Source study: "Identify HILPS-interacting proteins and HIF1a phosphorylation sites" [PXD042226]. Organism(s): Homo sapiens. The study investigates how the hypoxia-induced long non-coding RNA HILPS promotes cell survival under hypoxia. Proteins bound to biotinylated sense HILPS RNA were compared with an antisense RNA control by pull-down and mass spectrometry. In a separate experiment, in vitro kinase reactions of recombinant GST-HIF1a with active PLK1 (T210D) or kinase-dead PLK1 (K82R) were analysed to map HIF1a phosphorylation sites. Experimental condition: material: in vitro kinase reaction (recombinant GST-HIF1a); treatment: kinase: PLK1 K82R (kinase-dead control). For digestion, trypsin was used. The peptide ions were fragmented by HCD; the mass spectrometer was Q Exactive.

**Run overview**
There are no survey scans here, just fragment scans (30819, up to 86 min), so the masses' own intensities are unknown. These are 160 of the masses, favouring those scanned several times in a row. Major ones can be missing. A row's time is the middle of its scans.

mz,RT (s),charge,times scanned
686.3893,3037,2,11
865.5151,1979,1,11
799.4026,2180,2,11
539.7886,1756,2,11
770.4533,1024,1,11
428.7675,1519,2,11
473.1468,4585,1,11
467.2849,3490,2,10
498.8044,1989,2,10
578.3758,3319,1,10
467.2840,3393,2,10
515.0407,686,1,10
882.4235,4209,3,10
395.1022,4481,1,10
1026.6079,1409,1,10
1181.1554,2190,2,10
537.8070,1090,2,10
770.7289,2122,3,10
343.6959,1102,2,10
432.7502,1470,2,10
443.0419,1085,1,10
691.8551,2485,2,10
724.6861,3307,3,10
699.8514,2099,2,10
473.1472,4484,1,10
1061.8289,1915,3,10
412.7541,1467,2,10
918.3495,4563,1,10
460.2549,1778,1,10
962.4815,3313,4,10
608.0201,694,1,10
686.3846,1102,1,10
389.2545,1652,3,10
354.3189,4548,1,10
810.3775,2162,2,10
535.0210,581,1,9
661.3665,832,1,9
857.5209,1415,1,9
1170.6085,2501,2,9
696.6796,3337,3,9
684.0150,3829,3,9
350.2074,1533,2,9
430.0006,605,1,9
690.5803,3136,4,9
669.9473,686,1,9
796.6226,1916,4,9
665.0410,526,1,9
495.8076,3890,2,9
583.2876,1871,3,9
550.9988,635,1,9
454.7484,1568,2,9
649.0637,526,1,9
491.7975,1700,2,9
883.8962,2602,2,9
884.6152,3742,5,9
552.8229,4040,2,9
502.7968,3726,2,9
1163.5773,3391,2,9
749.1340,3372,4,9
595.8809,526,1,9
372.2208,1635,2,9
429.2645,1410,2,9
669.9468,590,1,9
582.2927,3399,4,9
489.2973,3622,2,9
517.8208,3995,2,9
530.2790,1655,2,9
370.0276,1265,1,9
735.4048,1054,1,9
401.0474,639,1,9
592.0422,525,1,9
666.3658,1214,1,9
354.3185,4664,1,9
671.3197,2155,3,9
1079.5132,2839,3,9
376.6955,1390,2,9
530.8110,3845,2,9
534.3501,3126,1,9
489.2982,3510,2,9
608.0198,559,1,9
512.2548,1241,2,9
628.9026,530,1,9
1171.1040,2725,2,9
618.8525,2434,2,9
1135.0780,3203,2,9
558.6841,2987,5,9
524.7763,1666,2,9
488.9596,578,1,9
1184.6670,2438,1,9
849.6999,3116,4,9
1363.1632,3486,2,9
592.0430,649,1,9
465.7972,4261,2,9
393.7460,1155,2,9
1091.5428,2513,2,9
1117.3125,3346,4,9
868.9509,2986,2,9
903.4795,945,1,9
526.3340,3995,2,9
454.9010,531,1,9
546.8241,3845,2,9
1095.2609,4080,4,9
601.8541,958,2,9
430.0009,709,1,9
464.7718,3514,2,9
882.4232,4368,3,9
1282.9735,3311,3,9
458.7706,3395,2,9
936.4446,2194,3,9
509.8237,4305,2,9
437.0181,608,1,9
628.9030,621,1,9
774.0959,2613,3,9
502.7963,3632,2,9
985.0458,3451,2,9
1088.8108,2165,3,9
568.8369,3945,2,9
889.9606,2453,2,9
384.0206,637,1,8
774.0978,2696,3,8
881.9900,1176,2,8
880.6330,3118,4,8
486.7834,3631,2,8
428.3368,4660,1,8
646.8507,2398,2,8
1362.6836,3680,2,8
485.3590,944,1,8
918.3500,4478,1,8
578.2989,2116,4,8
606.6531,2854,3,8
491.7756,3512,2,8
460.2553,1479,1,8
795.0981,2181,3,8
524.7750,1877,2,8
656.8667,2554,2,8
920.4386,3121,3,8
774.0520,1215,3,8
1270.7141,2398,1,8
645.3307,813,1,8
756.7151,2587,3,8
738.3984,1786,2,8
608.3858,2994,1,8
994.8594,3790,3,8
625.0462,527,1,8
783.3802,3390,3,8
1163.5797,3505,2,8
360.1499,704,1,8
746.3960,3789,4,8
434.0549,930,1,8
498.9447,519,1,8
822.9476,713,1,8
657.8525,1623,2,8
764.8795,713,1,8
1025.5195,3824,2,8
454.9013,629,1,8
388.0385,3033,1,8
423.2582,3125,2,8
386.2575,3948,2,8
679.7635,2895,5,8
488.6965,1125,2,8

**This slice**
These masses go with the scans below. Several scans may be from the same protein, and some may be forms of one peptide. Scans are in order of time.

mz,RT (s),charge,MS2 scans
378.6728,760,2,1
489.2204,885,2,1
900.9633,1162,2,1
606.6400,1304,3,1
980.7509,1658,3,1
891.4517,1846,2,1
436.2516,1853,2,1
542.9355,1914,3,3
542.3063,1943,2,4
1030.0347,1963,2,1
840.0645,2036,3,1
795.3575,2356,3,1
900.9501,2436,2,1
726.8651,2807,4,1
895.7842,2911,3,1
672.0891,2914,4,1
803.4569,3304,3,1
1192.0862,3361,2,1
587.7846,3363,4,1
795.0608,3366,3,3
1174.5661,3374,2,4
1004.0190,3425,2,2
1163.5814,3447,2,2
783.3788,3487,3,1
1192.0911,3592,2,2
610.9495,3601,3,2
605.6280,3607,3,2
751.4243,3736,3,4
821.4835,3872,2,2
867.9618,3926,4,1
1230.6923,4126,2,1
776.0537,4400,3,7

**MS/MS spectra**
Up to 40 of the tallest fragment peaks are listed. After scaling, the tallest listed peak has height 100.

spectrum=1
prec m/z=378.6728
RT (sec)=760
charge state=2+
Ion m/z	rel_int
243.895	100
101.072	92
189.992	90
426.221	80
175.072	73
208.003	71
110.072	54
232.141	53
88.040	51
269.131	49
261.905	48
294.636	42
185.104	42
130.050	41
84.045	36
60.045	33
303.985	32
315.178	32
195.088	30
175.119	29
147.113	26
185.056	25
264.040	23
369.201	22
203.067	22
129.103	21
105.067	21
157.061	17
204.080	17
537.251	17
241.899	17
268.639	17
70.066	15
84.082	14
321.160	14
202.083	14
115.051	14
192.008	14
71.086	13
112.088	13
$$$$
Ranked matches:
1) DSQGHGR	99%
Protein: Matrin-3 (MATR3, P43243)
Peak assignments: imm S at 60.045, imm Q-NH3 at 84.045, a1 at 88.040, imm Q at 101.072, imm H at 110.072, imm R-NH3 at 112.088, a2 at 175.072, y1 at 175.119, b2-H2O at 185.056, b2 at 203.067, y2 at 232.141, y5-NH3 2+ at 269.131, y6 2+ at 321.160, y3 at 369.201, y4 at 426.221, y5-NH3 at 537.251

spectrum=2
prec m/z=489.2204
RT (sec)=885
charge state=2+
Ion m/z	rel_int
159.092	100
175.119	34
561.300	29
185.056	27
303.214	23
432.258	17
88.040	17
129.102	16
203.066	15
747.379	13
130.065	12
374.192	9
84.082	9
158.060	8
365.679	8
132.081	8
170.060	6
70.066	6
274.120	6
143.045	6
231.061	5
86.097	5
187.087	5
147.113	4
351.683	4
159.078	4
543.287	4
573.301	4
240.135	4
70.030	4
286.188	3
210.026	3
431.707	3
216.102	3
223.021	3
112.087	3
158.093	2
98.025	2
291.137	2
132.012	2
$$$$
Ranked matches:
1) DDWEEKR	99%
Protein: Matrin-3 (MATR3, P43243)
Peak assignments: imm K-NH3 at 84.082, a1 at 88.040, imm R-NH3 at 112.087, y1-NH3 at 158.093, imm W at 159.092, y1 at 175.119, a2 at 203.066, b2 at 231.061, y2-NH3 at 286.188, y2 at 303.214, y5-NH3 2+ at 365.679, y5 2+ at 374.192, y6 2+ at 431.707, y3 at 432.258, y4-H2O at 543.287, y4 at 561.300, y5 at 747.379

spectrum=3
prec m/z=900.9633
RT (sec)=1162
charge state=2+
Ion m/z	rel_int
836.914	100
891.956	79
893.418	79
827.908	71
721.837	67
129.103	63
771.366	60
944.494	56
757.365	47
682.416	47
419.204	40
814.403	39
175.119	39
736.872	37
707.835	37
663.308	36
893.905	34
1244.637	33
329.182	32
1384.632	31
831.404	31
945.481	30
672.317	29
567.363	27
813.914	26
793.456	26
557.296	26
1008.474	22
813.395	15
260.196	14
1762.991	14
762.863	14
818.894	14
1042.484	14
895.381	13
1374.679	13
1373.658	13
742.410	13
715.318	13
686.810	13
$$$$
Ranked matches: not identified

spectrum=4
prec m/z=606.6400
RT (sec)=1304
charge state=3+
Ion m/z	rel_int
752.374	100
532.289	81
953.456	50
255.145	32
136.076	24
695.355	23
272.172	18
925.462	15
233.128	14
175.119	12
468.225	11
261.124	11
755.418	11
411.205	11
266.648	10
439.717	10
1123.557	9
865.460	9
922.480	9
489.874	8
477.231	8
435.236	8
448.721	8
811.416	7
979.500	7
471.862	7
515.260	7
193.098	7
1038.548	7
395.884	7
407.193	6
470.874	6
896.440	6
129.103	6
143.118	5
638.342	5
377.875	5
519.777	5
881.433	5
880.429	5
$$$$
Ranked matches: not identified

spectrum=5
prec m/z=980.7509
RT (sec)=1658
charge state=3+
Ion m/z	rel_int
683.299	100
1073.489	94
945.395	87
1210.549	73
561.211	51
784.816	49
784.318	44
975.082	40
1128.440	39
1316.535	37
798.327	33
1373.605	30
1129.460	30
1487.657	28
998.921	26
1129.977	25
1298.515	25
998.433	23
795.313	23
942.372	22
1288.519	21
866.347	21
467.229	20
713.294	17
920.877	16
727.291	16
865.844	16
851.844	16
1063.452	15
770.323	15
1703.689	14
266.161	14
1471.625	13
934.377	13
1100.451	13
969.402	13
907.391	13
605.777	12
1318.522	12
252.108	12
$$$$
Ranked matches:
1) C[+57.0215]RD[+14.0157]DSFFGETSHNYHKFDSEYER	30%
2) C[+57.0215]RDD[+14.0157]SFFGETSHNYHKFDSEYER	30%
3) C[+57.0215]R[+14.0157]DDSFFGETSHNYHKFDSEYER	25%
Same sequence; the site is what is uncertain.
Protein: Matrin-3 (MATR3, P43243)
Peak assignments, assuming the first: internal HN at 252.108, internal HK at 266.161, y3 at 467.229, b4 at 561.211, y9 2+ at 605.777, y5 at 683.299, b12 2+ at 727.291, b13 2+ at 784.318, b13 2+ isotope at 784.816, b6 at 795.313, y6 at 798.327, b14 2+ at 865.844, b14 2+ isotope at 866.347, b15 2+ at 934.377, b7 at 942.372, y7 at 945.395, p-NH3 3+ at 975.082, b16 2+ at 998.433, b17-NH3 2+ at 1063.452, y8 at 1073.489, a9 at 1100.451, b9 at 1128.440, b18 2+ at 1129.460, y9 at 1210.549, a11 at 1288.519, b11-H2O at 1298.515, b11 at 1316.535, y10 at 1373.605, y11 at 1487.657

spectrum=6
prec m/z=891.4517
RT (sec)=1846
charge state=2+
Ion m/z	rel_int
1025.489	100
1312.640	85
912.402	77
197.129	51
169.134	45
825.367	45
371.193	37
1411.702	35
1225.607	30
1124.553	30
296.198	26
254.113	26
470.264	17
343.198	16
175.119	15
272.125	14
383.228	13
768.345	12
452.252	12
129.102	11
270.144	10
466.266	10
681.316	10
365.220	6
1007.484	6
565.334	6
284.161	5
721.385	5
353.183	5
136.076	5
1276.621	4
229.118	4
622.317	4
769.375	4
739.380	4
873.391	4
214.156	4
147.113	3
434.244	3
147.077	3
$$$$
Ranked matches:
1) SSPVVSTVLSGSSGSSSTR	99%
Protein: Protein transport protein Sec24B (SEC24B, O95487)
Peak assignments: a2 at 147.077, internal PV-CO at 169.134, y1 at 175.119, internal PV at 197.129, b3-H2O at 254.113, b3 at 272.125, internal SPV at 284.161, internal PVV at 296.198, a4 at 343.198, b4-H2O at 353.183, b4 at 371.193, internal SPVV at 383.228, b5-H2O at 452.252, b5 at 470.264, y7 at 681.316, y8 at 768.345, y9 at 825.367, y10 at 912.402, y11-H2O at 1007.484, y11 at 1025.489, y12 at 1124.553, y13 at 1225.607, y14 at 1312.640, y15 at 1411.702

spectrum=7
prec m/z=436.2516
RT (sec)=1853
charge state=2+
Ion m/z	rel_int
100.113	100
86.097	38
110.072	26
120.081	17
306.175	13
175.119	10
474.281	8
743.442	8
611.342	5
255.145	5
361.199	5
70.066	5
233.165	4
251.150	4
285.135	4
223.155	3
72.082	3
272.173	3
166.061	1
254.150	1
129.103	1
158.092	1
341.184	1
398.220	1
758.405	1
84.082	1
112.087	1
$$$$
Ranked matches:
1) FGRLHNK	50%
2) FLHRGNK	10%
3) none of these	40%
Another sequence also explains some of the peaks.
Peak assignments, assuming the first: imm K-NH3 at 84.082, imm L/I at 86.097, imm H at 110.072, imm R-NH3 at 112.087, imm F at 120.081, y1-H2O at 129.103, internal LH-CO at 223.155, internal LH at 251.150, b5 2+ at 306.175, b3 at 361.199, b4 at 474.281, b5 at 611.342

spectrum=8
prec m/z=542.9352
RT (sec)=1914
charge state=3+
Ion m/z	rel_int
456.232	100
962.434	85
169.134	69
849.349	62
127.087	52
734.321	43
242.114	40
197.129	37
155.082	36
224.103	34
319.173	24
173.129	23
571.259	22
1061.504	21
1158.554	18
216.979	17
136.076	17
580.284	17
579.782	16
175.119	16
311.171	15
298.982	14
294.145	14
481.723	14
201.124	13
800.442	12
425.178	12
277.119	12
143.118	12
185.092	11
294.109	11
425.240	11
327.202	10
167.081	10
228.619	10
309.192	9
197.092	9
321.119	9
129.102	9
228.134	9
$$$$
Ranked matches:
1) GPSLNPVLDYDHGSR	99%
Protein: Matrin-3 (MATR3, P43243)
Peak assignments: a2 at 127.087, imm Y at 136.076, b2 at 155.082, internal PS-H2O at 167.081, internal PV-CO at 169.134, internal SL-CO at 173.129, y1 at 175.119, internal PS at 185.092, internal PV at 197.129, internal SL at 201.124, b3-H2O at 224.103, internal LN at 228.134, y4 2+ at 228.619, b3 at 242.114, internal NPV at 311.171, y3 at 319.173, y7 2+ at 425.178, internal PVLD at 425.240, y4 at 456.232, y8 2+ at 481.723, y5 at 571.259, y10 2+ at 579.782, y10 2+ isotope at 580.284, y6 at 734.321, y7 at 849.349, y8 at 962.434, y9 at 1061.504, y10 at 1158.554

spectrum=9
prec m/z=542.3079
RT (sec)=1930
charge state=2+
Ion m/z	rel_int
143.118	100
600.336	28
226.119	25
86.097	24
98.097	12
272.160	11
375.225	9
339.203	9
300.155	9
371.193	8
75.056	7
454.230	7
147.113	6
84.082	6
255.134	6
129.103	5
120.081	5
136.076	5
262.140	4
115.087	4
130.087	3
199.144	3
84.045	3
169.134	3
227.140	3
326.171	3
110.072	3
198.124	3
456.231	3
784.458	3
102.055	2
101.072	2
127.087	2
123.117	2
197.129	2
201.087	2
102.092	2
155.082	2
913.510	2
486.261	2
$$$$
Ranked matches:
1) [+57.0215]-IEAIPQIDK	70%
2) none of these	30%
Protein: Glutathione S-transferase class-mu 26 kDa isozyme (P08515, Schistosoma japonicum), if the peptide is right
Peak assignments: imm E-H2O at 84.045, imm K-NH3 at 84.082, imm L/I at 86.097, imm Q at 101.072, imm E at 102.055, y1-H2O at 129.103, y1-NH3 at 130.087, a1 at 143.118, y1 at 147.113, internal PQ-CO at 198.124, internal EA at 201.087, internal PQ at 226.119, y2 at 262.140, a2 at 272.160, b2 at 300.155, internal IPQ at 339.203, b3 at 371.193, y3 at 375.225, internal PQID at 454.230, y4-NH3 at 486.261, y5 at 600.336, y7 at 784.458

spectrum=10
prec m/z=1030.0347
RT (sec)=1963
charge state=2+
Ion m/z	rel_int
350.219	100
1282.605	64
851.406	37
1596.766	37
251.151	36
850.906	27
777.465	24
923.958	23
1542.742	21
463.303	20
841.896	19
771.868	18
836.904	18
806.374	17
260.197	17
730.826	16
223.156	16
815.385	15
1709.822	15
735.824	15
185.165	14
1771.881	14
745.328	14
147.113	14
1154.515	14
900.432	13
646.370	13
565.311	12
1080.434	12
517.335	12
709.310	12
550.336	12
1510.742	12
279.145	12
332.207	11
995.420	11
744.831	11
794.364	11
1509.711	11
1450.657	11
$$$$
Ranked matches:
1) VIHLSNLPHSGYSDSAVLK + a sodium ion in place of a proton (+21.982 Da) (site open)	90%
Protein: Matrin-3 (MATR3, P43243)
Peak assignments: y1 at 147.113, a2 at 185.165, internal IH-CO at 223.156, internal IH at 251.151, y2 at 260.197, b3-H2O at 332.207, b3 at 350.219, b4 at 463.303, y5 at 517.335, b5 at 550.336, b6-H2O at 646.370, b14 2+ at 771.868, b7 at 777.465, b15-H2O 2+ at 806.374, b15 2+ at 815.385, b16-H2O 2+ at 841.896, b16 2+ at 850.906, b16 2+ isotope at 851.406, b17 2+ at 900.432, y17 2+ at 923.958, y12 at 1282.605, b14 at 1542.742, y15 at 1596.766

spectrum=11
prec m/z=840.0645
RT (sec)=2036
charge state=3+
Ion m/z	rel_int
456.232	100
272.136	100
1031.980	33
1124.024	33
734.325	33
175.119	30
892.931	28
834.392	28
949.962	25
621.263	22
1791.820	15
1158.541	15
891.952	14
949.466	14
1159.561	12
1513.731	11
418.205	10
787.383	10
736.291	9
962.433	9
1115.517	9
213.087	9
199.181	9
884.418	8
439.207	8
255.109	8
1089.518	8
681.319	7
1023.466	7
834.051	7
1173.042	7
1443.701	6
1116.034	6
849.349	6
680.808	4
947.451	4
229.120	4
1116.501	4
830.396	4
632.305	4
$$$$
Against scan 8, the neutral mass is about 891.39 Da heavier. Shared peaks include that scan's y1, y4, y6, y7, y8 and y10.
Ranked matches:
1) RDSFDDRGPSLNPVLDYDHGSR	90%
Protein: Matrin-3 (MATR3, P43243)
Peak assignments: y1 at 175.119, internal LD at 229.120, b2-NH3 at 255.109, b2 at 272.136, y4-NH3 at 439.207, y4 at 456.232, b5 at 621.263, b12 2+ at 680.808, y6 at 734.325, b6 at 736.291, p-H2O 3+ at 834.051, p-NH3 3+ at 834.392, y7 at 849.349, b16-NH3 2+ at 884.418, y16 2+ at 891.952, b16 2+ at 892.931, y17 2+ at 949.466, y17 2+ isotope at 949.962, y8 at 962.433, b18-NH3 2+ at 1023.466, b18 2+ at 1031.980, y20-NH3 2+ at 1115.517, y20 2+ at 1124.024, y10 at 1158.541

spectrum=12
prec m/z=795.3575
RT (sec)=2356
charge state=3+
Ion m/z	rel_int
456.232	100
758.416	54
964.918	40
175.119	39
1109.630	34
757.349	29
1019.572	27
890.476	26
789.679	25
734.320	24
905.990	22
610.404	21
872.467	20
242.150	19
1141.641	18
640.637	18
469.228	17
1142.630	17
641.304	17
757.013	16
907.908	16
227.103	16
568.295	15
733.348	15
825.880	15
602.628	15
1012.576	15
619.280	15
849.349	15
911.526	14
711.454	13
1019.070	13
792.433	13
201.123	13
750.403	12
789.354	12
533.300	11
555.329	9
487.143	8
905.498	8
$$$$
Ranked matches:
1) DSFDDRGPSLNPVLDYDHGSR + a sodium ion in place of a proton (+21.982 Da) (site open)	40%
2) none of these	60%
Protein: Matrin-3 (MATR3, P43243), if the peptide is right
Peak assignments: y1 at 175.119, y4 at 456.232, b4 at 487.143, y6 at 734.320, p-H2O 3+ at 789.354, p-NH3 3+ at 789.679, b15 2+ at 825.880, y7 at 849.349, b17 2+ at 964.918

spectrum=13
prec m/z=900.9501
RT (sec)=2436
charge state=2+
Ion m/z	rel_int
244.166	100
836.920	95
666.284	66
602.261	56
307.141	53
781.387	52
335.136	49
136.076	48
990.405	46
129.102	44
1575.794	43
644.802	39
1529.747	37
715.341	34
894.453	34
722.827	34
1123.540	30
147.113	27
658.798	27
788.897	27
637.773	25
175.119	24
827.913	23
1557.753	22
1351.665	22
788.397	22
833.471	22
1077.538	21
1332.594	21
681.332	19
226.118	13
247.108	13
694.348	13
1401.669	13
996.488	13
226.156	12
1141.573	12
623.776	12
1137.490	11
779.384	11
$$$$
Ranked matches:
1) GAPPSSNIEDFHGLLPK with a sodium ion in place of a proton (+21.982 Da); the site is not settled	90%
Protein: Matrin-3 (MATR3, P43243)
Peak assignments: y1-H2O at 129.102, y1 at 147.113, b3 at 226.118, y2-H2O at 226.156, y2 at 244.166, b12 2+ at 637.773, b13 2+ at 666.284, b14 2+ at 722.827, b15 2+ at 779.384, y14 2+ at 788.397, y14 2+ isotope at 788.897, y15-H2O 2+ at 827.913, y15 2+ at 836.920, b10 at 990.405, y9 at 1077.538, b11 at 1137.490, a15 at 1529.747, b15 at 1557.753, y14 at 1575.794

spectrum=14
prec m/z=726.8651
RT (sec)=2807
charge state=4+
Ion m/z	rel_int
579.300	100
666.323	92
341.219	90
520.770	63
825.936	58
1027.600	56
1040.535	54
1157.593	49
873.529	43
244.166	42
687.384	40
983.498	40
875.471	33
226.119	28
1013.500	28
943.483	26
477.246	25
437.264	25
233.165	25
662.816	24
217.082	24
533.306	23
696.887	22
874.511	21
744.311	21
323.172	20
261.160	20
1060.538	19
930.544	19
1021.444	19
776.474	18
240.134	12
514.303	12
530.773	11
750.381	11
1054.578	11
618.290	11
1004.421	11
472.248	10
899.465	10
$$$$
Ranked matches:
1) GPQSNYGGPYPAAPTFGSQPGPPQPLPPK	90%
Protein: Protein transport protein Sec24C (SEC24C, P53992)
Peak assignments: internal PAA at 240.134, y2 at 244.166, internal PPQ at 323.172, y3 at 341.219, y8 2+ at 437.264, internal PGPPQ at 477.246, y10 2+ at 514.303, internal PTFGSQ at 618.290, y7 at 776.474, y8 at 873.529, y9 at 930.544, b10-NH3 at 1004.421, b10 at 1021.444, y10 at 1027.600

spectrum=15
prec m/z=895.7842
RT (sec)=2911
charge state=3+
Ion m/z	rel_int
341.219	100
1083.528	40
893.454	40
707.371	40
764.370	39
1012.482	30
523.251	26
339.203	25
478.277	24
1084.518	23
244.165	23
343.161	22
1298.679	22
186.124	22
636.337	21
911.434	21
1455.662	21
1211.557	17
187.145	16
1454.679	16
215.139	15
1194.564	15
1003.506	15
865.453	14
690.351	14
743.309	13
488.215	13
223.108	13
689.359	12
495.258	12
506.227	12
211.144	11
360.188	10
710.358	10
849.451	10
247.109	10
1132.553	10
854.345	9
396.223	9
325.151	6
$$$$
Ranked matches:
1) [+57.0215]-SSKYIAWPLQGWQATFGGGDHPPK	70%
2) none of these	30%
Protein: Glutathione S-transferase class-mu 26 kDa isozyme (P08515, Schistosoma japonicum), if the peptide is right
Peak assignments: internal PL at 211.144, y2 at 244.165, internal PLQ at 339.203, y3 at 341.219, b3-NH3 at 343.161, b3 at 360.188, internal PLQG at 396.223, y4 at 478.277, a4 at 495.258, b4-NH3 at 506.227, b4 at 523.251, b5 at 636.337, b6-H2O at 689.359, b6-NH3 at 690.351, b6 at 707.371, internal PLQGWQ at 710.358, y8 at 764.370, a7 at 865.453, b7 at 893.454, y9 at 911.434, y10 at 1012.482, y11 at 1083.528, y12-NH3 at 1194.564, y14 at 1454.679

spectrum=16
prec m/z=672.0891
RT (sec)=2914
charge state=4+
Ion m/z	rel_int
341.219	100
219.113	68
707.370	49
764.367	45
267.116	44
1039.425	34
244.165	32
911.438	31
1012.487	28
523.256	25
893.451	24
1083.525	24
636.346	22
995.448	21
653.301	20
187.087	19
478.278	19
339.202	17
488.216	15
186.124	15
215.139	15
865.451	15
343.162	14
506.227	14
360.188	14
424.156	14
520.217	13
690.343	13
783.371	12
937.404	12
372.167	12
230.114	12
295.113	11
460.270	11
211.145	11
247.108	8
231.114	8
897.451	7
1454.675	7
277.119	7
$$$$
Ranked matches:
1) [+57.0215]-SSKYIAWPLQGWQATFGGGDHPPK	65%
2) SSK[+57.0215]YIAWPLQGWQATFGGGDHPPK	5%
3) none of these	30%
Same sequence; the site is what is uncertain.
Protein: Glutathione S-transferase class-mu 26 kDa isozyme (P08515, Schistosoma japonicum), if the peptide is right
Peak assignments, assuming the first: internal PL at 211.145, y2 at 244.165, internal PLQ at 339.202, y3 at 341.219, b3-NH3 at 343.162, b3 at 360.188, internal QGW at 372.167, y4-H2O at 460.270, y4 at 478.278, b4-NH3 at 506.227, b4 at 523.256, b6-NH3 at 690.343, b6 at 707.370, y8 at 764.367, y15-NH3 2+ at 783.371, b7 at 893.451, y9 at 911.438, y10-NH3 at 995.448, y10 at 1012.487, y11 at 1083.525, y14 at 1454.675

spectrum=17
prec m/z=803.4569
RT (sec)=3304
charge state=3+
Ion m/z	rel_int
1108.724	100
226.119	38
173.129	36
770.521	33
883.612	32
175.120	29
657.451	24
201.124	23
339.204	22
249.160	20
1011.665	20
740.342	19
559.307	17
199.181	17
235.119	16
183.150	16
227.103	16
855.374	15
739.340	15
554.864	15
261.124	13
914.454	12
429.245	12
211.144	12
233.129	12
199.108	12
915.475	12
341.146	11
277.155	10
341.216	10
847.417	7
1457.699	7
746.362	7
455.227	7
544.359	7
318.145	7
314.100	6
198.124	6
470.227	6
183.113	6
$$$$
Ranked matches:
1) YPEDKITPENLPQILLQLKR	99%
Protein: Matrin-3 (MATR3, P43243)
Peak assignments: y1 at 175.120, internal LP-CO at 183.150, internal PQ-CO at 198.124, internal TP at 199.108, internal LP at 211.144, internal PQ at 226.119, internal PE at 227.103, a2 at 233.129, b2 at 261.124, internal LPQ at 339.204, internal PEN at 341.146, internal PEDK at 470.227, y4 at 544.359, y9 2+ at 554.864, y5 at 657.451, y6 at 770.521, b7 at 847.417, y7 at 883.612, y8 at 1011.665, y9 at 1108.724

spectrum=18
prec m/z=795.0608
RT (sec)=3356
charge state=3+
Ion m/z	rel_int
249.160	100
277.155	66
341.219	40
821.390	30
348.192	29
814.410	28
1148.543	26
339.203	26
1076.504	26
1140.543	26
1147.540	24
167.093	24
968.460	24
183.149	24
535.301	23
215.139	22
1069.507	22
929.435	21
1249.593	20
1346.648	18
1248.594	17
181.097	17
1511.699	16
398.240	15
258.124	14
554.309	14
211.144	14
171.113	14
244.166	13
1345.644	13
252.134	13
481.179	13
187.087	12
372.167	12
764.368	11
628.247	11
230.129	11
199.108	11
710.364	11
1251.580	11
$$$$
Ranked matches:
1) YIAWPLQGWQATFGGGDH[+57.0215]PPK	85%
2) none of these	15%
Protein: Glutathione S-transferase class-mu 26 kDa isozyme (P08515, Schistosoma japonicum)
Peak assignments: y3 2+ at 171.113, internal PL-CO at 183.149, internal PL at 211.144, internal AW-CO at 230.129, y2 at 244.166, a2 at 249.160, internal AW at 258.124, b2 at 277.155, internal PLQ at 339.203, y3 at 341.219, b3 at 348.192, internal QGW at 372.167, y4 at 535.301, internal PLQGWQ at 710.364, y7 at 764.368, y8 at 821.390, y9 at 968.460, y10 at 1069.507, y11 at 1140.543, y12-NH3 at 1251.580, y14 at 1511.699

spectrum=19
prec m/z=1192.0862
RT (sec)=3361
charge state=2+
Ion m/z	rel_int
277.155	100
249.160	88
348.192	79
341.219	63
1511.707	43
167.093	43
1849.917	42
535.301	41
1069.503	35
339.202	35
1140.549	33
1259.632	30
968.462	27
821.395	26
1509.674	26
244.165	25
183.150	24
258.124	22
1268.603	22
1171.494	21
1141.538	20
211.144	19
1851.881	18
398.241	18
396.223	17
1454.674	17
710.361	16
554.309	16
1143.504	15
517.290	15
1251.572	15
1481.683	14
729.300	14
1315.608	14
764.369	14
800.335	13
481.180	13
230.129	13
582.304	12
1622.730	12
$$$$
The same neutral mass as scan 18, at another charge and at about the same time. The peaks in common include that scan's y3, y4, y7, y8, y9, y10, y11 and y14.
Ranked matches:
1) YIAWPLQGWQATFGGGDH[+57.0215]PPK	75%
2) none of these	25%
Protein: Glutathione S-transferase class-mu 26 kDa isozyme (P08515, Schistosoma japonicum), if the peptide is right
Peak assignments: internal PL-CO at 183.150, internal PL at 211.144, internal AW-CO at 230.129, y2 at 244.165, a2 at 249.160, internal AW at 258.124, b2 at 277.155, internal PLQ at 339.202, y3 at 341.219, b3 at 348.192, internal PLQG at 396.223, y4-H2O at 517.290, y4 at 535.301, internal PLQGW at 582.304, internal PLQGWQ at 710.361, y7 at 764.369, y8 at 821.395, y9 at 968.462, y10 at 1069.503, y11 at 1140.549, y12-NH3 at 1251.572, y12 at 1268.603, y13 at 1454.674, y14 at 1511.707, y15-NH3 at 1622.730, y17 at 1849.917

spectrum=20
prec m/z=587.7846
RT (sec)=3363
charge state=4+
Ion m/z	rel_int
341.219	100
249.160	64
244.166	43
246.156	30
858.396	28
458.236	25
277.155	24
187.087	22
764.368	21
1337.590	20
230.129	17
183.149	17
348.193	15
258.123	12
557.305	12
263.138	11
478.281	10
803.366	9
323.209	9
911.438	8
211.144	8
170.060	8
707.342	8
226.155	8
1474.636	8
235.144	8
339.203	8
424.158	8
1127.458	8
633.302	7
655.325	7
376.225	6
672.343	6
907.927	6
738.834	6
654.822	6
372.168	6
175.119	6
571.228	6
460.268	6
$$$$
Ranked matches: not identified

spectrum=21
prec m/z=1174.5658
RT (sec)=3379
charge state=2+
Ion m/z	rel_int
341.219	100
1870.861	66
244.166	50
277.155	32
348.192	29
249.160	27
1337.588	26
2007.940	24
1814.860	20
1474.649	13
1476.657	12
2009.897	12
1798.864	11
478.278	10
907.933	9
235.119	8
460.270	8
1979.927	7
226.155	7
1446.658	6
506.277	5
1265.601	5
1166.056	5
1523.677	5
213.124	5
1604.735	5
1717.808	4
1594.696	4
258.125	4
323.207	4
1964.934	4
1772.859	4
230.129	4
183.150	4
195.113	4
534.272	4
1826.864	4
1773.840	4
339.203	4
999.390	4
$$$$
Ranked matches:
1) YIAWPLQGWQATFGGGDHPPK, carrying a sodium ion in place of a proton (+21.982 Da) at an undetermined site	40%
2) none of these	60%
Protein: Glutathione S-transferase class-mu 26 kDa isozyme (P08515, Schistosoma japonicum), if the peptide is right
Peak assignments: internal PP at 195.113, y2-H2O at 226.155, internal AW-CO at 230.129, internal HP at 235.119, y2 at 244.166, a2 at 249.160, internal AW at 258.125, b2 at 277.155, y3-H2O at 323.207, internal PLQ at 339.203, y3 at 341.219, b3 at 348.192, y4-H2O at 460.270, y4 at 478.278, a4 at 506.277, b4 at 534.272, y17 2+ at 907.933, p-NH3 2+ at 1166.056, y14 at 1476.657, y15 at 1604.735, y16 at 1717.808, y17 at 1814.860, b17 at 1870.861

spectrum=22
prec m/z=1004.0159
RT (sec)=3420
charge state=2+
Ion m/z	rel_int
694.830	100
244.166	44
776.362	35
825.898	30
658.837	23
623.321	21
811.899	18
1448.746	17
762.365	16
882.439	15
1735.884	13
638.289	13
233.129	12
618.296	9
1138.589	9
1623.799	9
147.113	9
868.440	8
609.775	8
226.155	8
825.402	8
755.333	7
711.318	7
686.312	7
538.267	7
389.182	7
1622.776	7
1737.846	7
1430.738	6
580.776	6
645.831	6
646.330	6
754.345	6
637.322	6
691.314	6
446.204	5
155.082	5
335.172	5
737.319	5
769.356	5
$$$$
Ranked matches:
1) IGPYQPNVPVGIDYVIPK with a calcium ion in place of two protons (+37.947 Da) (unlocalised)	40%
2) none of these	60%
Protein: Matrin-3 (MATR3, P43243), if the peptide is right
Peak assignments: y1 at 147.113, y2-H2O at 226.155, y2 at 244.166, y6-H2O at 754.345, y6-NH3 at 755.333, y10 at 1138.589, y13-H2O at 1430.738, y13 at 1448.746

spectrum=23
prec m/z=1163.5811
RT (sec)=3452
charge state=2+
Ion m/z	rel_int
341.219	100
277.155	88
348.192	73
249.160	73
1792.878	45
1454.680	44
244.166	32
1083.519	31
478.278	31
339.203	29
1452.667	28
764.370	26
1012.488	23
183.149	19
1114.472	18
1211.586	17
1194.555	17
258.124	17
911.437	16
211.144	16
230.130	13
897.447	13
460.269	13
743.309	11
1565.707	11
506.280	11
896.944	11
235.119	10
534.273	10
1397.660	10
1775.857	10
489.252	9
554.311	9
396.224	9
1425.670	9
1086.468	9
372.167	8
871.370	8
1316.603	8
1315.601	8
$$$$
Compared with scan 18, the neutral mass is about 57.01 Da lighter. Shared peaks include scan 18's b2, b3, y2 and y3. Shifted by that mass: that scan's y4 to 478.278, y8 to 764.370, y9 to 911.437, y10 to 1012.488, y11 to 1083.519.
Ranked matches:
1) YIAWPLQGWQATFGGGDHPPK	99%
Protein: Glutathione S-transferase class-mu 26 kDa isozyme (P08515, Schistosoma japonicum)
Peak assignments: internal PL-CO at 183.149, internal PL at 211.144, internal AW-CO at 230.130, internal HP at 235.119, y2 at 244.166, a2 at 249.160, internal AW at 258.124, b2 at 277.155, internal PLQ at 339.203, y3 at 341.219, b3 at 348.192, internal QGW at 372.167, internal PLQG at 396.224, y4-H2O at 460.269, y4 at 478.278, a4 at 506.280, b4 at 534.273, y8 at 764.370, y17 2+ at 896.944, y17 2+ isotope at 897.447, y9 at 911.437, y10 at 1012.488, y11 at 1083.519, y12-NH3 at 1194.555, y12 at 1211.586, y13 at 1397.660, y14 at 1454.680, y15-NH3 at 1565.707, y17-NH3 at 1775.857, y17 at 1792.878

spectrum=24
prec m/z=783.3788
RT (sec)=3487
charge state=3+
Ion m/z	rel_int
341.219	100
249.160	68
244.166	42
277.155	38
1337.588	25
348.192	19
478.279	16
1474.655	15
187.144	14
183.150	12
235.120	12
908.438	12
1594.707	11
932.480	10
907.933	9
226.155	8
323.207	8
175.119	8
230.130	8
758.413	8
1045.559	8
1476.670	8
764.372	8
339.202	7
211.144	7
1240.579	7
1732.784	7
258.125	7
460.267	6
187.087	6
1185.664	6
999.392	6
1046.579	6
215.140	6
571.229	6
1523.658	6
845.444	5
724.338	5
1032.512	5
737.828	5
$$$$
Ranked matches:
1) YIAWPLQGWQATFGGGDHPPK + a sodium ion in place of a proton (+21.982 Da) (site open)	40%
2) none of these	60%
Protein: Glutathione S-transferase class-mu 26 kDa isozyme (P08515, Schistosoma japonicum), if the peptide is right
Peak assignments: internal PL-CO at 183.150, internal PL at 211.144, y2-H2O at 226.155, internal AW-CO at 230.130, internal HP at 235.120, y2 at 244.166, a2 at 249.160, internal AW at 258.125, b2 at 277.155, y3-H2O at 323.207, internal PLQ at 339.202, y3 at 341.219, b3 at 348.192, y4-H2O at 460.267, y4 at 478.279, y17 2+ at 907.933, y17 2+ isotope at 908.438, y14 at 1476.670

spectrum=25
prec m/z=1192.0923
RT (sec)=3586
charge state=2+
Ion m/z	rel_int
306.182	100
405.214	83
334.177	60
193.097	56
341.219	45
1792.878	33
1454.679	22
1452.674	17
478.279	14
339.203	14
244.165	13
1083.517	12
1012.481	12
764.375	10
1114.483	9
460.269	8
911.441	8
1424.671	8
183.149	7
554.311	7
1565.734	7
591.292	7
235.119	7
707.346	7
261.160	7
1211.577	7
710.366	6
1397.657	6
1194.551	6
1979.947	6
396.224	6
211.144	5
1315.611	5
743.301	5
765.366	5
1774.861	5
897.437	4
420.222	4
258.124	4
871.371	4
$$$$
Compared with scan 23, this peptide measures about 57.02 Da heavier. The peaks in common include that scan's y8, y9, y10, y11, y12, y13, y14 and y17. Moved by the same mass: that scan's b2 to 334.177, b3 to 405.214, b4 to 591.292.
Ranked matches:
1) [+57.0215]-YIAWPLQGWQATFGGGDHPPK	75%
2) none of these	25%
Protein: Glutathione S-transferase class-mu 26 kDa isozyme (P08515, Schistosoma japonicum), if the peptide is right
Peak assignments: internal PL-CO at 183.149, a1 at 193.097, internal PL at 211.144, internal HP at 235.119, y2 at 244.165, internal AW at 258.124, a2 at 306.182, b2 at 334.177, internal PLQ at 339.203, y3 at 341.219, internal PLQG at 396.224, b3 at 405.214, y4-H2O at 460.269, y4 at 478.279, b4 at 591.292, y7 at 707.346, internal PLQGWQ at 710.366, y8 at 764.375, y9 at 911.441, y10 at 1012.481, y11 at 1083.517, y12-NH3 at 1194.551, y12 at 1211.577, y13 at 1397.657, y14 at 1454.679, y17-H2O at 1774.861, y17 at 1792.878

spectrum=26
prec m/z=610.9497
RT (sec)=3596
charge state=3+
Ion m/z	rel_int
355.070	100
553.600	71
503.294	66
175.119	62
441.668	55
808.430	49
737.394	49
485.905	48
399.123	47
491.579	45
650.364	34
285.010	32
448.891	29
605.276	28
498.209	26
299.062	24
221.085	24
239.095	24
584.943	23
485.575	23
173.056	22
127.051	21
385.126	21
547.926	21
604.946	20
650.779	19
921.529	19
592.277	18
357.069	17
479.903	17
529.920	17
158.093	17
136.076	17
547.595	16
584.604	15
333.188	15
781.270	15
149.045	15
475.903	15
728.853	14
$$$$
Ranked matches:
1) GDADQASNILASFGLSAR and a calcium ion in place of two protons (+37.947 Da), position not fixed by the fragments	40%
2) none of these	60%
Protein: Matrin-3 (MATR3, P43243), if the peptide is right
Peak assignments: y1-NH3 at 158.093, b2 at 173.056, y1 at 175.119, y3 at 333.188, y5 at 503.294, y15 3+ at 529.920, y16 3+ at 553.600, p-H2O 3+ at 604.946, p-NH3 3+ at 605.276, y6 at 650.364, y7 at 737.394, y8 at 808.430

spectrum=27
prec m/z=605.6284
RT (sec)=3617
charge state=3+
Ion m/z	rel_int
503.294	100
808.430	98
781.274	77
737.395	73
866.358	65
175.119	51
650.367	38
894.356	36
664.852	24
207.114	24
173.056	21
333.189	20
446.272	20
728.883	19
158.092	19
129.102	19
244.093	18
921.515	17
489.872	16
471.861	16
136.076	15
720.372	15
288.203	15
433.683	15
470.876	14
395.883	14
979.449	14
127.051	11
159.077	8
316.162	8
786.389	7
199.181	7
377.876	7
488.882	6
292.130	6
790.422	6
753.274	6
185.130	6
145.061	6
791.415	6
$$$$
Ranked matches: not identified

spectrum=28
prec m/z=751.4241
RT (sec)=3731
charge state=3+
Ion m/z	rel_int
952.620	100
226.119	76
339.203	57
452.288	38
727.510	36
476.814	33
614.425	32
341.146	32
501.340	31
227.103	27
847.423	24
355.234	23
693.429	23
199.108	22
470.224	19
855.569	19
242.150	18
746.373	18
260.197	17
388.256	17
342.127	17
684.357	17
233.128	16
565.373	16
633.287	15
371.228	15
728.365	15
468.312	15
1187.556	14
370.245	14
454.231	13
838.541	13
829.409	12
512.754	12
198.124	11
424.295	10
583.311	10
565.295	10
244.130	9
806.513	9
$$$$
Compared with scan 17, this peptide measures about 156.10 Da lighter. Shared peaks include scan 17's b7. Moved by the same mass: scan 17's y4 to 388.256 (y3 here), y5 to 501.340 (y4 here), y6 to 614.425 (y5 here), y7 to 727.510 (y6 here), y8 to 855.569 (y7 here).
Ranked matches:
1) YPEDKITPENLPQILLQLK	99%
Protein: Matrin-3 (MATR3, P43243)
Peak assignments: internal PQ-CO at 198.124, internal TP at 199.108, internal PQ at 226.119, internal PE at 227.103, a2 at 233.128, internal QI at 242.150, internal DK at 244.130, y2 at 260.197, internal LPQ at 339.203, internal PEN at 341.146, internal PED at 342.127, internal QIL at 355.234, y3-H2O at 370.245, y3-NH3 at 371.228, y3 at 388.256, internal LPQI at 452.288, internal PENL at 454.231, internal PEDK at 470.224, y8 2+ at 476.814, y4 at 501.340, internal PQILL at 565.373, internal PEDKI at 583.311, y5 at 614.425, b5 at 633.287, internal PEDKIT at 684.357, internal PQILLQ at 693.429, y6 at 727.510, b6-H2O at 728.365, b6 at 746.373, b7-H2O at 829.409, y7-NH3 at 838.541, b7 at 847.423, y7 at 855.569, y8 at 952.620, b10 at 1187.556

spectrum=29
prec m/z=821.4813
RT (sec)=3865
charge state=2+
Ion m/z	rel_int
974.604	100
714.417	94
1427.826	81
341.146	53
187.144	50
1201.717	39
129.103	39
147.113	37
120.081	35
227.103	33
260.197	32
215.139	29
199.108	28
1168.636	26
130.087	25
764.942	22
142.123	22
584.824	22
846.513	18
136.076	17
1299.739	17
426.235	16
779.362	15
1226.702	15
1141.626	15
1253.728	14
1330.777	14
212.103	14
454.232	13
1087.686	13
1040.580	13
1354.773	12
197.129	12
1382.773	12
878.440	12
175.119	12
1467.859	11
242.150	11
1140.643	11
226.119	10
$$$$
Ranked matches: unidentified

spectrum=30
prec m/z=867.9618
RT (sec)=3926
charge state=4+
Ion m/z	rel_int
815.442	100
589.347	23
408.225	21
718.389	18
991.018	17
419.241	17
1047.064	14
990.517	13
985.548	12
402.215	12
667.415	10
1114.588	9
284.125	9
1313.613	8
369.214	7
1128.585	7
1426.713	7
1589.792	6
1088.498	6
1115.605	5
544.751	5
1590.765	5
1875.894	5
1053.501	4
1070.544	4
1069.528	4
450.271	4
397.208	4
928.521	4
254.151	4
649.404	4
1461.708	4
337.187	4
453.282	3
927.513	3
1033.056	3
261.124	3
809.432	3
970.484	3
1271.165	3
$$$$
Ranked matches:
1) AKGPVTIPYPLFQSHVEDLYVEGLPEGIPFR	90%
Protein: General transcription factor II-I (GTF2I, P78347)
Peak assignments: internal GPV at 254.151, internal PY at 261.124, internal PEG at 284.125, b4-NH3 at 337.187, internal EGLP at 397.208, y3-NH3 at 402.215, y7 2+ at 408.225, y3 at 419.241, b5 at 453.282, y5 at 589.347, b7-H2O at 649.404, b7 at 667.415, y6 at 718.389, y7 at 815.442, y8 at 928.521, y9 at 985.548, b18 2+ at 990.517, b18 2+ isotope at 991.018, b19 2+ at 1047.064, y10 at 1114.588, b20 2+ at 1128.585, b23 2+ at 1271.165

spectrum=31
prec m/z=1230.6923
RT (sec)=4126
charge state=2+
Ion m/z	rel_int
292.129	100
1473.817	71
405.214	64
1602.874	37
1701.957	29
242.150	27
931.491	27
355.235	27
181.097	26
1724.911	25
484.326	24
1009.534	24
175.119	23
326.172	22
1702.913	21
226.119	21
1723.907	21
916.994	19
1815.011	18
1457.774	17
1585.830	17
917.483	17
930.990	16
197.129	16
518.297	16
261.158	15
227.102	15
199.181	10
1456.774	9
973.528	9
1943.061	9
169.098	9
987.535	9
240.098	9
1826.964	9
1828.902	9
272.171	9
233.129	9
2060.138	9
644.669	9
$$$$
Ranked matches:
1) YQLLQLVEPFGVISNHLILNK + a sodium ion in place of a proton (+21.982 Da) (site open)	90%
Protein: Matrin-3 (MATR3, P43243)
Peak assignments: internal QL at 242.150, y2 at 261.158, b2 at 292.129, internal QLL at 355.235, b3 at 405.214, b4 at 518.297, b16 2+ at 930.990, b16 2+ isotope at 931.491, b17 2+ at 987.535, b8 at 1009.534, y14-NH3 at 1585.830, y14 at 1602.874, y15 at 1701.957, b15 at 1723.907, b15 isotope at 1724.911, y16 at 1815.011, y17 at 1943.061

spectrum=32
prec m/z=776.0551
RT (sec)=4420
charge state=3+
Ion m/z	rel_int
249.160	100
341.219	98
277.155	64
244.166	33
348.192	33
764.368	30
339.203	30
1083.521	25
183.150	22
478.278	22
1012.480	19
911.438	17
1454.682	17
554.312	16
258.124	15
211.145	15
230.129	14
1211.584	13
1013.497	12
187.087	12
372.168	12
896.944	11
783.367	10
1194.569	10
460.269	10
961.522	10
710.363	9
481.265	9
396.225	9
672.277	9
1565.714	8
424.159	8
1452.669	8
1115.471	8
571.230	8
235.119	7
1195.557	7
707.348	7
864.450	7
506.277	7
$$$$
Same neutral mass as scan 23, at another charge, but 16 min later. Recurring here: scan 23's y4, y8, y9, y10, y11, y12, y14 and y17 2+.
Ranked matches:
1) YIAWPLQGWQATFGGGDHPPK	99%
Protein: Glutathione S-transferase class-mu 26 kDa isozyme (P08515, Schistosoma japonicum)
Peak assignments: internal PL-CO at 183.150, internal PL at 211.145, internal AW-CO at 230.129, internal HP at 235.119, y2 at 244.166, a2 at 249.160, internal AW at 258.124, b2 at 277.155, internal PLQ at 339.203, y3 at 341.219, b3 at 348.192, internal QGW at 372.168, internal PLQG at 396.225, y4-H2O at 460.269, y4 at 478.278, y7 at 707.348, internal PLQGWQ at 710.363, y8 at 764.368, y15-NH3 2+ at 783.367, y17 2+ at 896.944, y9 at 911.438, y10 at 1012.480, y11 at 1083.521, y12 at 1211.584, y14 at 1454.682, y15-NH3 at 1565.714

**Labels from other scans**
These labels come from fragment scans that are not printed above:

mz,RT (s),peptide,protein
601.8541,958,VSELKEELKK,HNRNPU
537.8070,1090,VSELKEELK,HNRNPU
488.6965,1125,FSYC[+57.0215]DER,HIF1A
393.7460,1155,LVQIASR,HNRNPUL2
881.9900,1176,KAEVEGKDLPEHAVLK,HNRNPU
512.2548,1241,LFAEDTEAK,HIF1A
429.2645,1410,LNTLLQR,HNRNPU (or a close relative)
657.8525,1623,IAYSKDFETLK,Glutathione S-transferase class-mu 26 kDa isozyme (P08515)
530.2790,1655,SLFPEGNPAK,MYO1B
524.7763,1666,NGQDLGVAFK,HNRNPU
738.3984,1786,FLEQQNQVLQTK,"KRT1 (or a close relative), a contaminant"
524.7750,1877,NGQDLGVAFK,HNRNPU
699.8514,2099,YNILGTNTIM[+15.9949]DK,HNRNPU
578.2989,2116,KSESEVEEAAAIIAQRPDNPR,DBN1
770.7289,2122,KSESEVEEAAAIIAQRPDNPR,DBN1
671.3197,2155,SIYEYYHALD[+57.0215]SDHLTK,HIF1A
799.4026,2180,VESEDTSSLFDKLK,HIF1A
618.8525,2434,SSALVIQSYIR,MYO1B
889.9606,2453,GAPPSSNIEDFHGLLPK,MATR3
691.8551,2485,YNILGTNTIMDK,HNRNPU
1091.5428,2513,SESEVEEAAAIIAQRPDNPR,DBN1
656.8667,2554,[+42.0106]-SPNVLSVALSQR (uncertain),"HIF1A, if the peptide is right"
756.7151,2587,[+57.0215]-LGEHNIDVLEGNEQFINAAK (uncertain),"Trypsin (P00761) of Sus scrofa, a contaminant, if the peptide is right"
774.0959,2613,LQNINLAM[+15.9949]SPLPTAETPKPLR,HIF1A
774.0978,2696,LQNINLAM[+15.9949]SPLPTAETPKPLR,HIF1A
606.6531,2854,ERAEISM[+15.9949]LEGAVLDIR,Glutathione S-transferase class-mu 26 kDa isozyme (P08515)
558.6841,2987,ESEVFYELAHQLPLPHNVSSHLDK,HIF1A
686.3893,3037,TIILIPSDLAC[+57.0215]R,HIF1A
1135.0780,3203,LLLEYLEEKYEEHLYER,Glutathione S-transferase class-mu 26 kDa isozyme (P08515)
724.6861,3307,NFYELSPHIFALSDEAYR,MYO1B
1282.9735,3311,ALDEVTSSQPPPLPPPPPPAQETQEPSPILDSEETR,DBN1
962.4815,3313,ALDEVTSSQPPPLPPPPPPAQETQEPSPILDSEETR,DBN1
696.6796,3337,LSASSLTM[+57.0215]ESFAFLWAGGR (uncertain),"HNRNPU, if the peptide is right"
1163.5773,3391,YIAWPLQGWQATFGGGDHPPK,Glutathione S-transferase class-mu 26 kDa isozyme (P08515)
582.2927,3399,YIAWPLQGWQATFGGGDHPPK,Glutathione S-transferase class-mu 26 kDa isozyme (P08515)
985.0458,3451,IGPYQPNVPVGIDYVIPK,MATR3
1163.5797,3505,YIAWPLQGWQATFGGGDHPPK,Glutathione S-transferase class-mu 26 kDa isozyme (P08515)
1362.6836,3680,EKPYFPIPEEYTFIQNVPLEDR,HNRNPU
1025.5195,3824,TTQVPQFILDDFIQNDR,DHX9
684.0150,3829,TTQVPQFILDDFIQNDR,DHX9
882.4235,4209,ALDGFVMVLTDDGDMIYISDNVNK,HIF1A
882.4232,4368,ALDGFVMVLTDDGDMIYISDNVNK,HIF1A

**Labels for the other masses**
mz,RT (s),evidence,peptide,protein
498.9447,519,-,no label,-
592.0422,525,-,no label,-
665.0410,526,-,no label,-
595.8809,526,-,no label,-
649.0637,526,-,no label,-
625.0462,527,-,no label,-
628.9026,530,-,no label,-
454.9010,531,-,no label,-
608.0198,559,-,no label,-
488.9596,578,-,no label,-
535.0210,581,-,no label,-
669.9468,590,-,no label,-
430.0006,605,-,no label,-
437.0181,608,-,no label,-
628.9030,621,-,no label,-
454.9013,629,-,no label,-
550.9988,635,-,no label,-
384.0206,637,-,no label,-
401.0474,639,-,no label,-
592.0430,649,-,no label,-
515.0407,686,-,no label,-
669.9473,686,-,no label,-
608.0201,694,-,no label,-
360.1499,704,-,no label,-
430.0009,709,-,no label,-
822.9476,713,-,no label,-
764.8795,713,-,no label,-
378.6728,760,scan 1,DSQGHGR,MATR3
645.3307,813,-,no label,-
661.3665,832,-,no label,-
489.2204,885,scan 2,DDWEEKR,MATR3
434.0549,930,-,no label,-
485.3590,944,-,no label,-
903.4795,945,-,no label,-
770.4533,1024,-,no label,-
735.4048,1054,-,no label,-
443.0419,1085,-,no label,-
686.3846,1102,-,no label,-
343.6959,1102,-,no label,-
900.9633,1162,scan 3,no label,-
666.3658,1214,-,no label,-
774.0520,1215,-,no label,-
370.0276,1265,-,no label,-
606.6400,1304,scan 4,no label,-
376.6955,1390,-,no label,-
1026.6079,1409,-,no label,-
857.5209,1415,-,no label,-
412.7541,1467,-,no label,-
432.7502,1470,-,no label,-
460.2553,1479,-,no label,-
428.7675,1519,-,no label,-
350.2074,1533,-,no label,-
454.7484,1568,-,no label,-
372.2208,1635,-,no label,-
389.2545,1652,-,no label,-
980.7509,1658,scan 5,C[+57.0215]RD[+14.0157]DSFFGETSHNYHKFDSEYER (site uncertain),MATR3
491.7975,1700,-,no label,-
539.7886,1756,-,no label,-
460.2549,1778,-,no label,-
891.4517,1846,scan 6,SSPVVSTVLSGSSGSSSTR,SEC24B
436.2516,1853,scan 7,FGRLHNK (uncertain),-
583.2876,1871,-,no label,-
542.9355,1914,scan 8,GPSLNPVLDYDHGSR,MATR3
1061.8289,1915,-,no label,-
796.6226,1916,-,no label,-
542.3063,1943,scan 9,[+57.0215]-IEAIPQIDK (uncertain),"Glutathione S-transferase class-mu 26 kDa isozyme (P08515), if the peptide is right"
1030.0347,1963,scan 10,VIHLSNLPHSGYSDSAVLK with a sodium ion in place of a proton (+21.982 Da); the site is not settled,MATR3
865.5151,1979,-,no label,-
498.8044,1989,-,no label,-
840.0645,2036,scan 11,RDSFDDRGPSLNPVLDYDHGSR,MATR3
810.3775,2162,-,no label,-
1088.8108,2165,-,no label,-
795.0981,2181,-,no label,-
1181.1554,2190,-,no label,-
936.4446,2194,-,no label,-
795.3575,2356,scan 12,"DSFDDRGPSLNPVLDYDHGSR plus a sodium ion in place of a proton (+21.982 Da), site not determined (only a guess)","MATR3, if the peptide is right"
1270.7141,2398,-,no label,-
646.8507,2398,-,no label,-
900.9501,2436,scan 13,GAPPSSNIEDFHGLLPK + a sodium ion in place of a proton (+21.982 Da) (site open),MATR3
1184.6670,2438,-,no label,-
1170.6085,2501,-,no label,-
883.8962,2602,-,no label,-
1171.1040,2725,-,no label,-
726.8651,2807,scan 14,GPQSNYGGPYPAAPTFGSQPGPPQPLPPK,SEC24C
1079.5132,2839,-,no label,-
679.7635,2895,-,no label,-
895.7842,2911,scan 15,[+57.0215]-SSKYIAWPLQGWQATFGGGDHPPK (uncertain),"Glutathione S-transferase class-mu 26 kDa isozyme (P08515), if the peptide is right"
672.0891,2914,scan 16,[+57.0215]-SSKYIAWPLQGWQATFGGGDHPPK (uncertain),"Glutathione S-transferase class-mu 26 kDa isozyme (P08515), if the peptide is right"
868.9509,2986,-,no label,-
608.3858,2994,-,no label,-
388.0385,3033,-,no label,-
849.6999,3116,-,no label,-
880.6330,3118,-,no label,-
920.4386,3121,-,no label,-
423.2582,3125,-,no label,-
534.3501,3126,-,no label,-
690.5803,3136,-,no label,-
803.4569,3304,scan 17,YPEDKITPENLPQILLQLKR,MATR3
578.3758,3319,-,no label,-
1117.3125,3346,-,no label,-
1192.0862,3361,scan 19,YIAWPLQGWQATFGGGDH[+57.0215]PPK (uncertain),"Glutathione S-transferase class-mu 26 kDa isozyme (P08515), if the peptide is right"
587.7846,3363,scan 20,no label,-
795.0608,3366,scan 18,YIAWPLQGWQATFGGGDH[+57.0215]PPK,Glutathione S-transferase class-mu 26 kDa isozyme (P08515)
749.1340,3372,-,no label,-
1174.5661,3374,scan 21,"YIAWPLQGWQATFGGGDHPPK and a sodium ion in place of a proton (+21.982 Da), position not fixed by the fragments (only a guess)","Glutathione S-transferase class-mu 26 kDa isozyme (P08515), if the peptide is right"
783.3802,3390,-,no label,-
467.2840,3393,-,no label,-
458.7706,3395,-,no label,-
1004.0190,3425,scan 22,"IGPYQPNVPVGIDYVIPK and a calcium ion in place of two protons (+37.947 Da), position not fixed by the fragments (only a guess)","MATR3, if the peptide is right"
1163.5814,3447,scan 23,YIAWPLQGWQATFGGGDHPPK,Glutathione S-transferase class-mu 26 kDa isozyme (P08515)
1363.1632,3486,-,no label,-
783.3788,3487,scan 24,"YIAWPLQGWQATFGGGDHPPK plus a sodium ion in place of a proton (+21.982 Da), site not determined (only a guess)","Glutathione S-transferase class-mu 26 kDa isozyme (P08515), if the peptide is right"
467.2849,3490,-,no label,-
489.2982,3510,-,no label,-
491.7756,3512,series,"probably an ethoxylated polymer, in a series 44.026 Da apart in neutral mass",-
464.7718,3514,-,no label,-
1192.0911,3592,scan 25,[+57.0215]-YIAWPLQGWQATFGGGDHPPK (uncertain),"Glutathione S-transferase class-mu 26 kDa isozyme (P08515), if the peptide is right"
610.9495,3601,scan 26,GDADQASNILASFGLSAR with a calcium ion in place of two protons (+37.947 Da); the site is not settled (only a guess),"MATR3, if the peptide is right"
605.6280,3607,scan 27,no label,-
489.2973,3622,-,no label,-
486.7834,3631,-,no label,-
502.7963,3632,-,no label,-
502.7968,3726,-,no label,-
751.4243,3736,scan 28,YPEDKITPENLPQILLQLK,MATR3
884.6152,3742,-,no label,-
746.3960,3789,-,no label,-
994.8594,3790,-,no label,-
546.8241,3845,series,"probably an ethoxylated polymer, in a series 44.026 Da apart in neutral mass",-
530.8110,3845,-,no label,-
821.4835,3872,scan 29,no label,-
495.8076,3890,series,"probably an ethoxylated polymer, in a series 44.026 Da apart in neutral mass",-
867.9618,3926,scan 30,AKGPVTIPYPLFQSHVEDLYVEGLPEGIPFR,GTF2I
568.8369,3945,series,"probably an ethoxylated polymer, in a series 44.026 Da apart in neutral mass",-
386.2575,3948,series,"probably an ethoxylated polymer, in a series 44.026 Da apart in neutral mass",-
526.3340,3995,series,"probably an ethoxylated polymer, in a series 44.026 Da apart in neutral mass",-
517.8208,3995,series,"probably an ethoxylated polymer, in a series 44.026 Da apart in neutral mass",-
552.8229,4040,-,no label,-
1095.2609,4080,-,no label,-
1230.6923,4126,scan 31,YQLLQLVEPFGVISNHLILNK with a sodium ion in place of a proton (+21.982 Da) (unlocalised),MATR3
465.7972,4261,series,"probably an ethoxylated polymer, in a series 44.026 Da apart in neutral mass",-
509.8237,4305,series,"probably an ethoxylated polymer, in a series 44.026 Da apart in neutral mass",-
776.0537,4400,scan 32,YIAWPLQGWQATFGGGDHPPK,Glutathione S-transferase class-mu 26 kDa isozyme (P08515)
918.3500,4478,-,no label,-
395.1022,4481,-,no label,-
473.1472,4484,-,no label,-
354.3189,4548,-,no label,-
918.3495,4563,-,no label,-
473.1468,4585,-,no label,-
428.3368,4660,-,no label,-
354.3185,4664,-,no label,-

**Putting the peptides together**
- Scans 1, 2, 5, 8, 10, 11, 13, 17, 28 and 31: 10 peptides of Matrin-3 (MATR3, P43243). These scans cover residues 13-19, 128-147, 176-182, 186-207, 230-252, 271-287, 413-433 and 497-515 of its 847 residues. Scans 12, 22 and 26 may belong here too.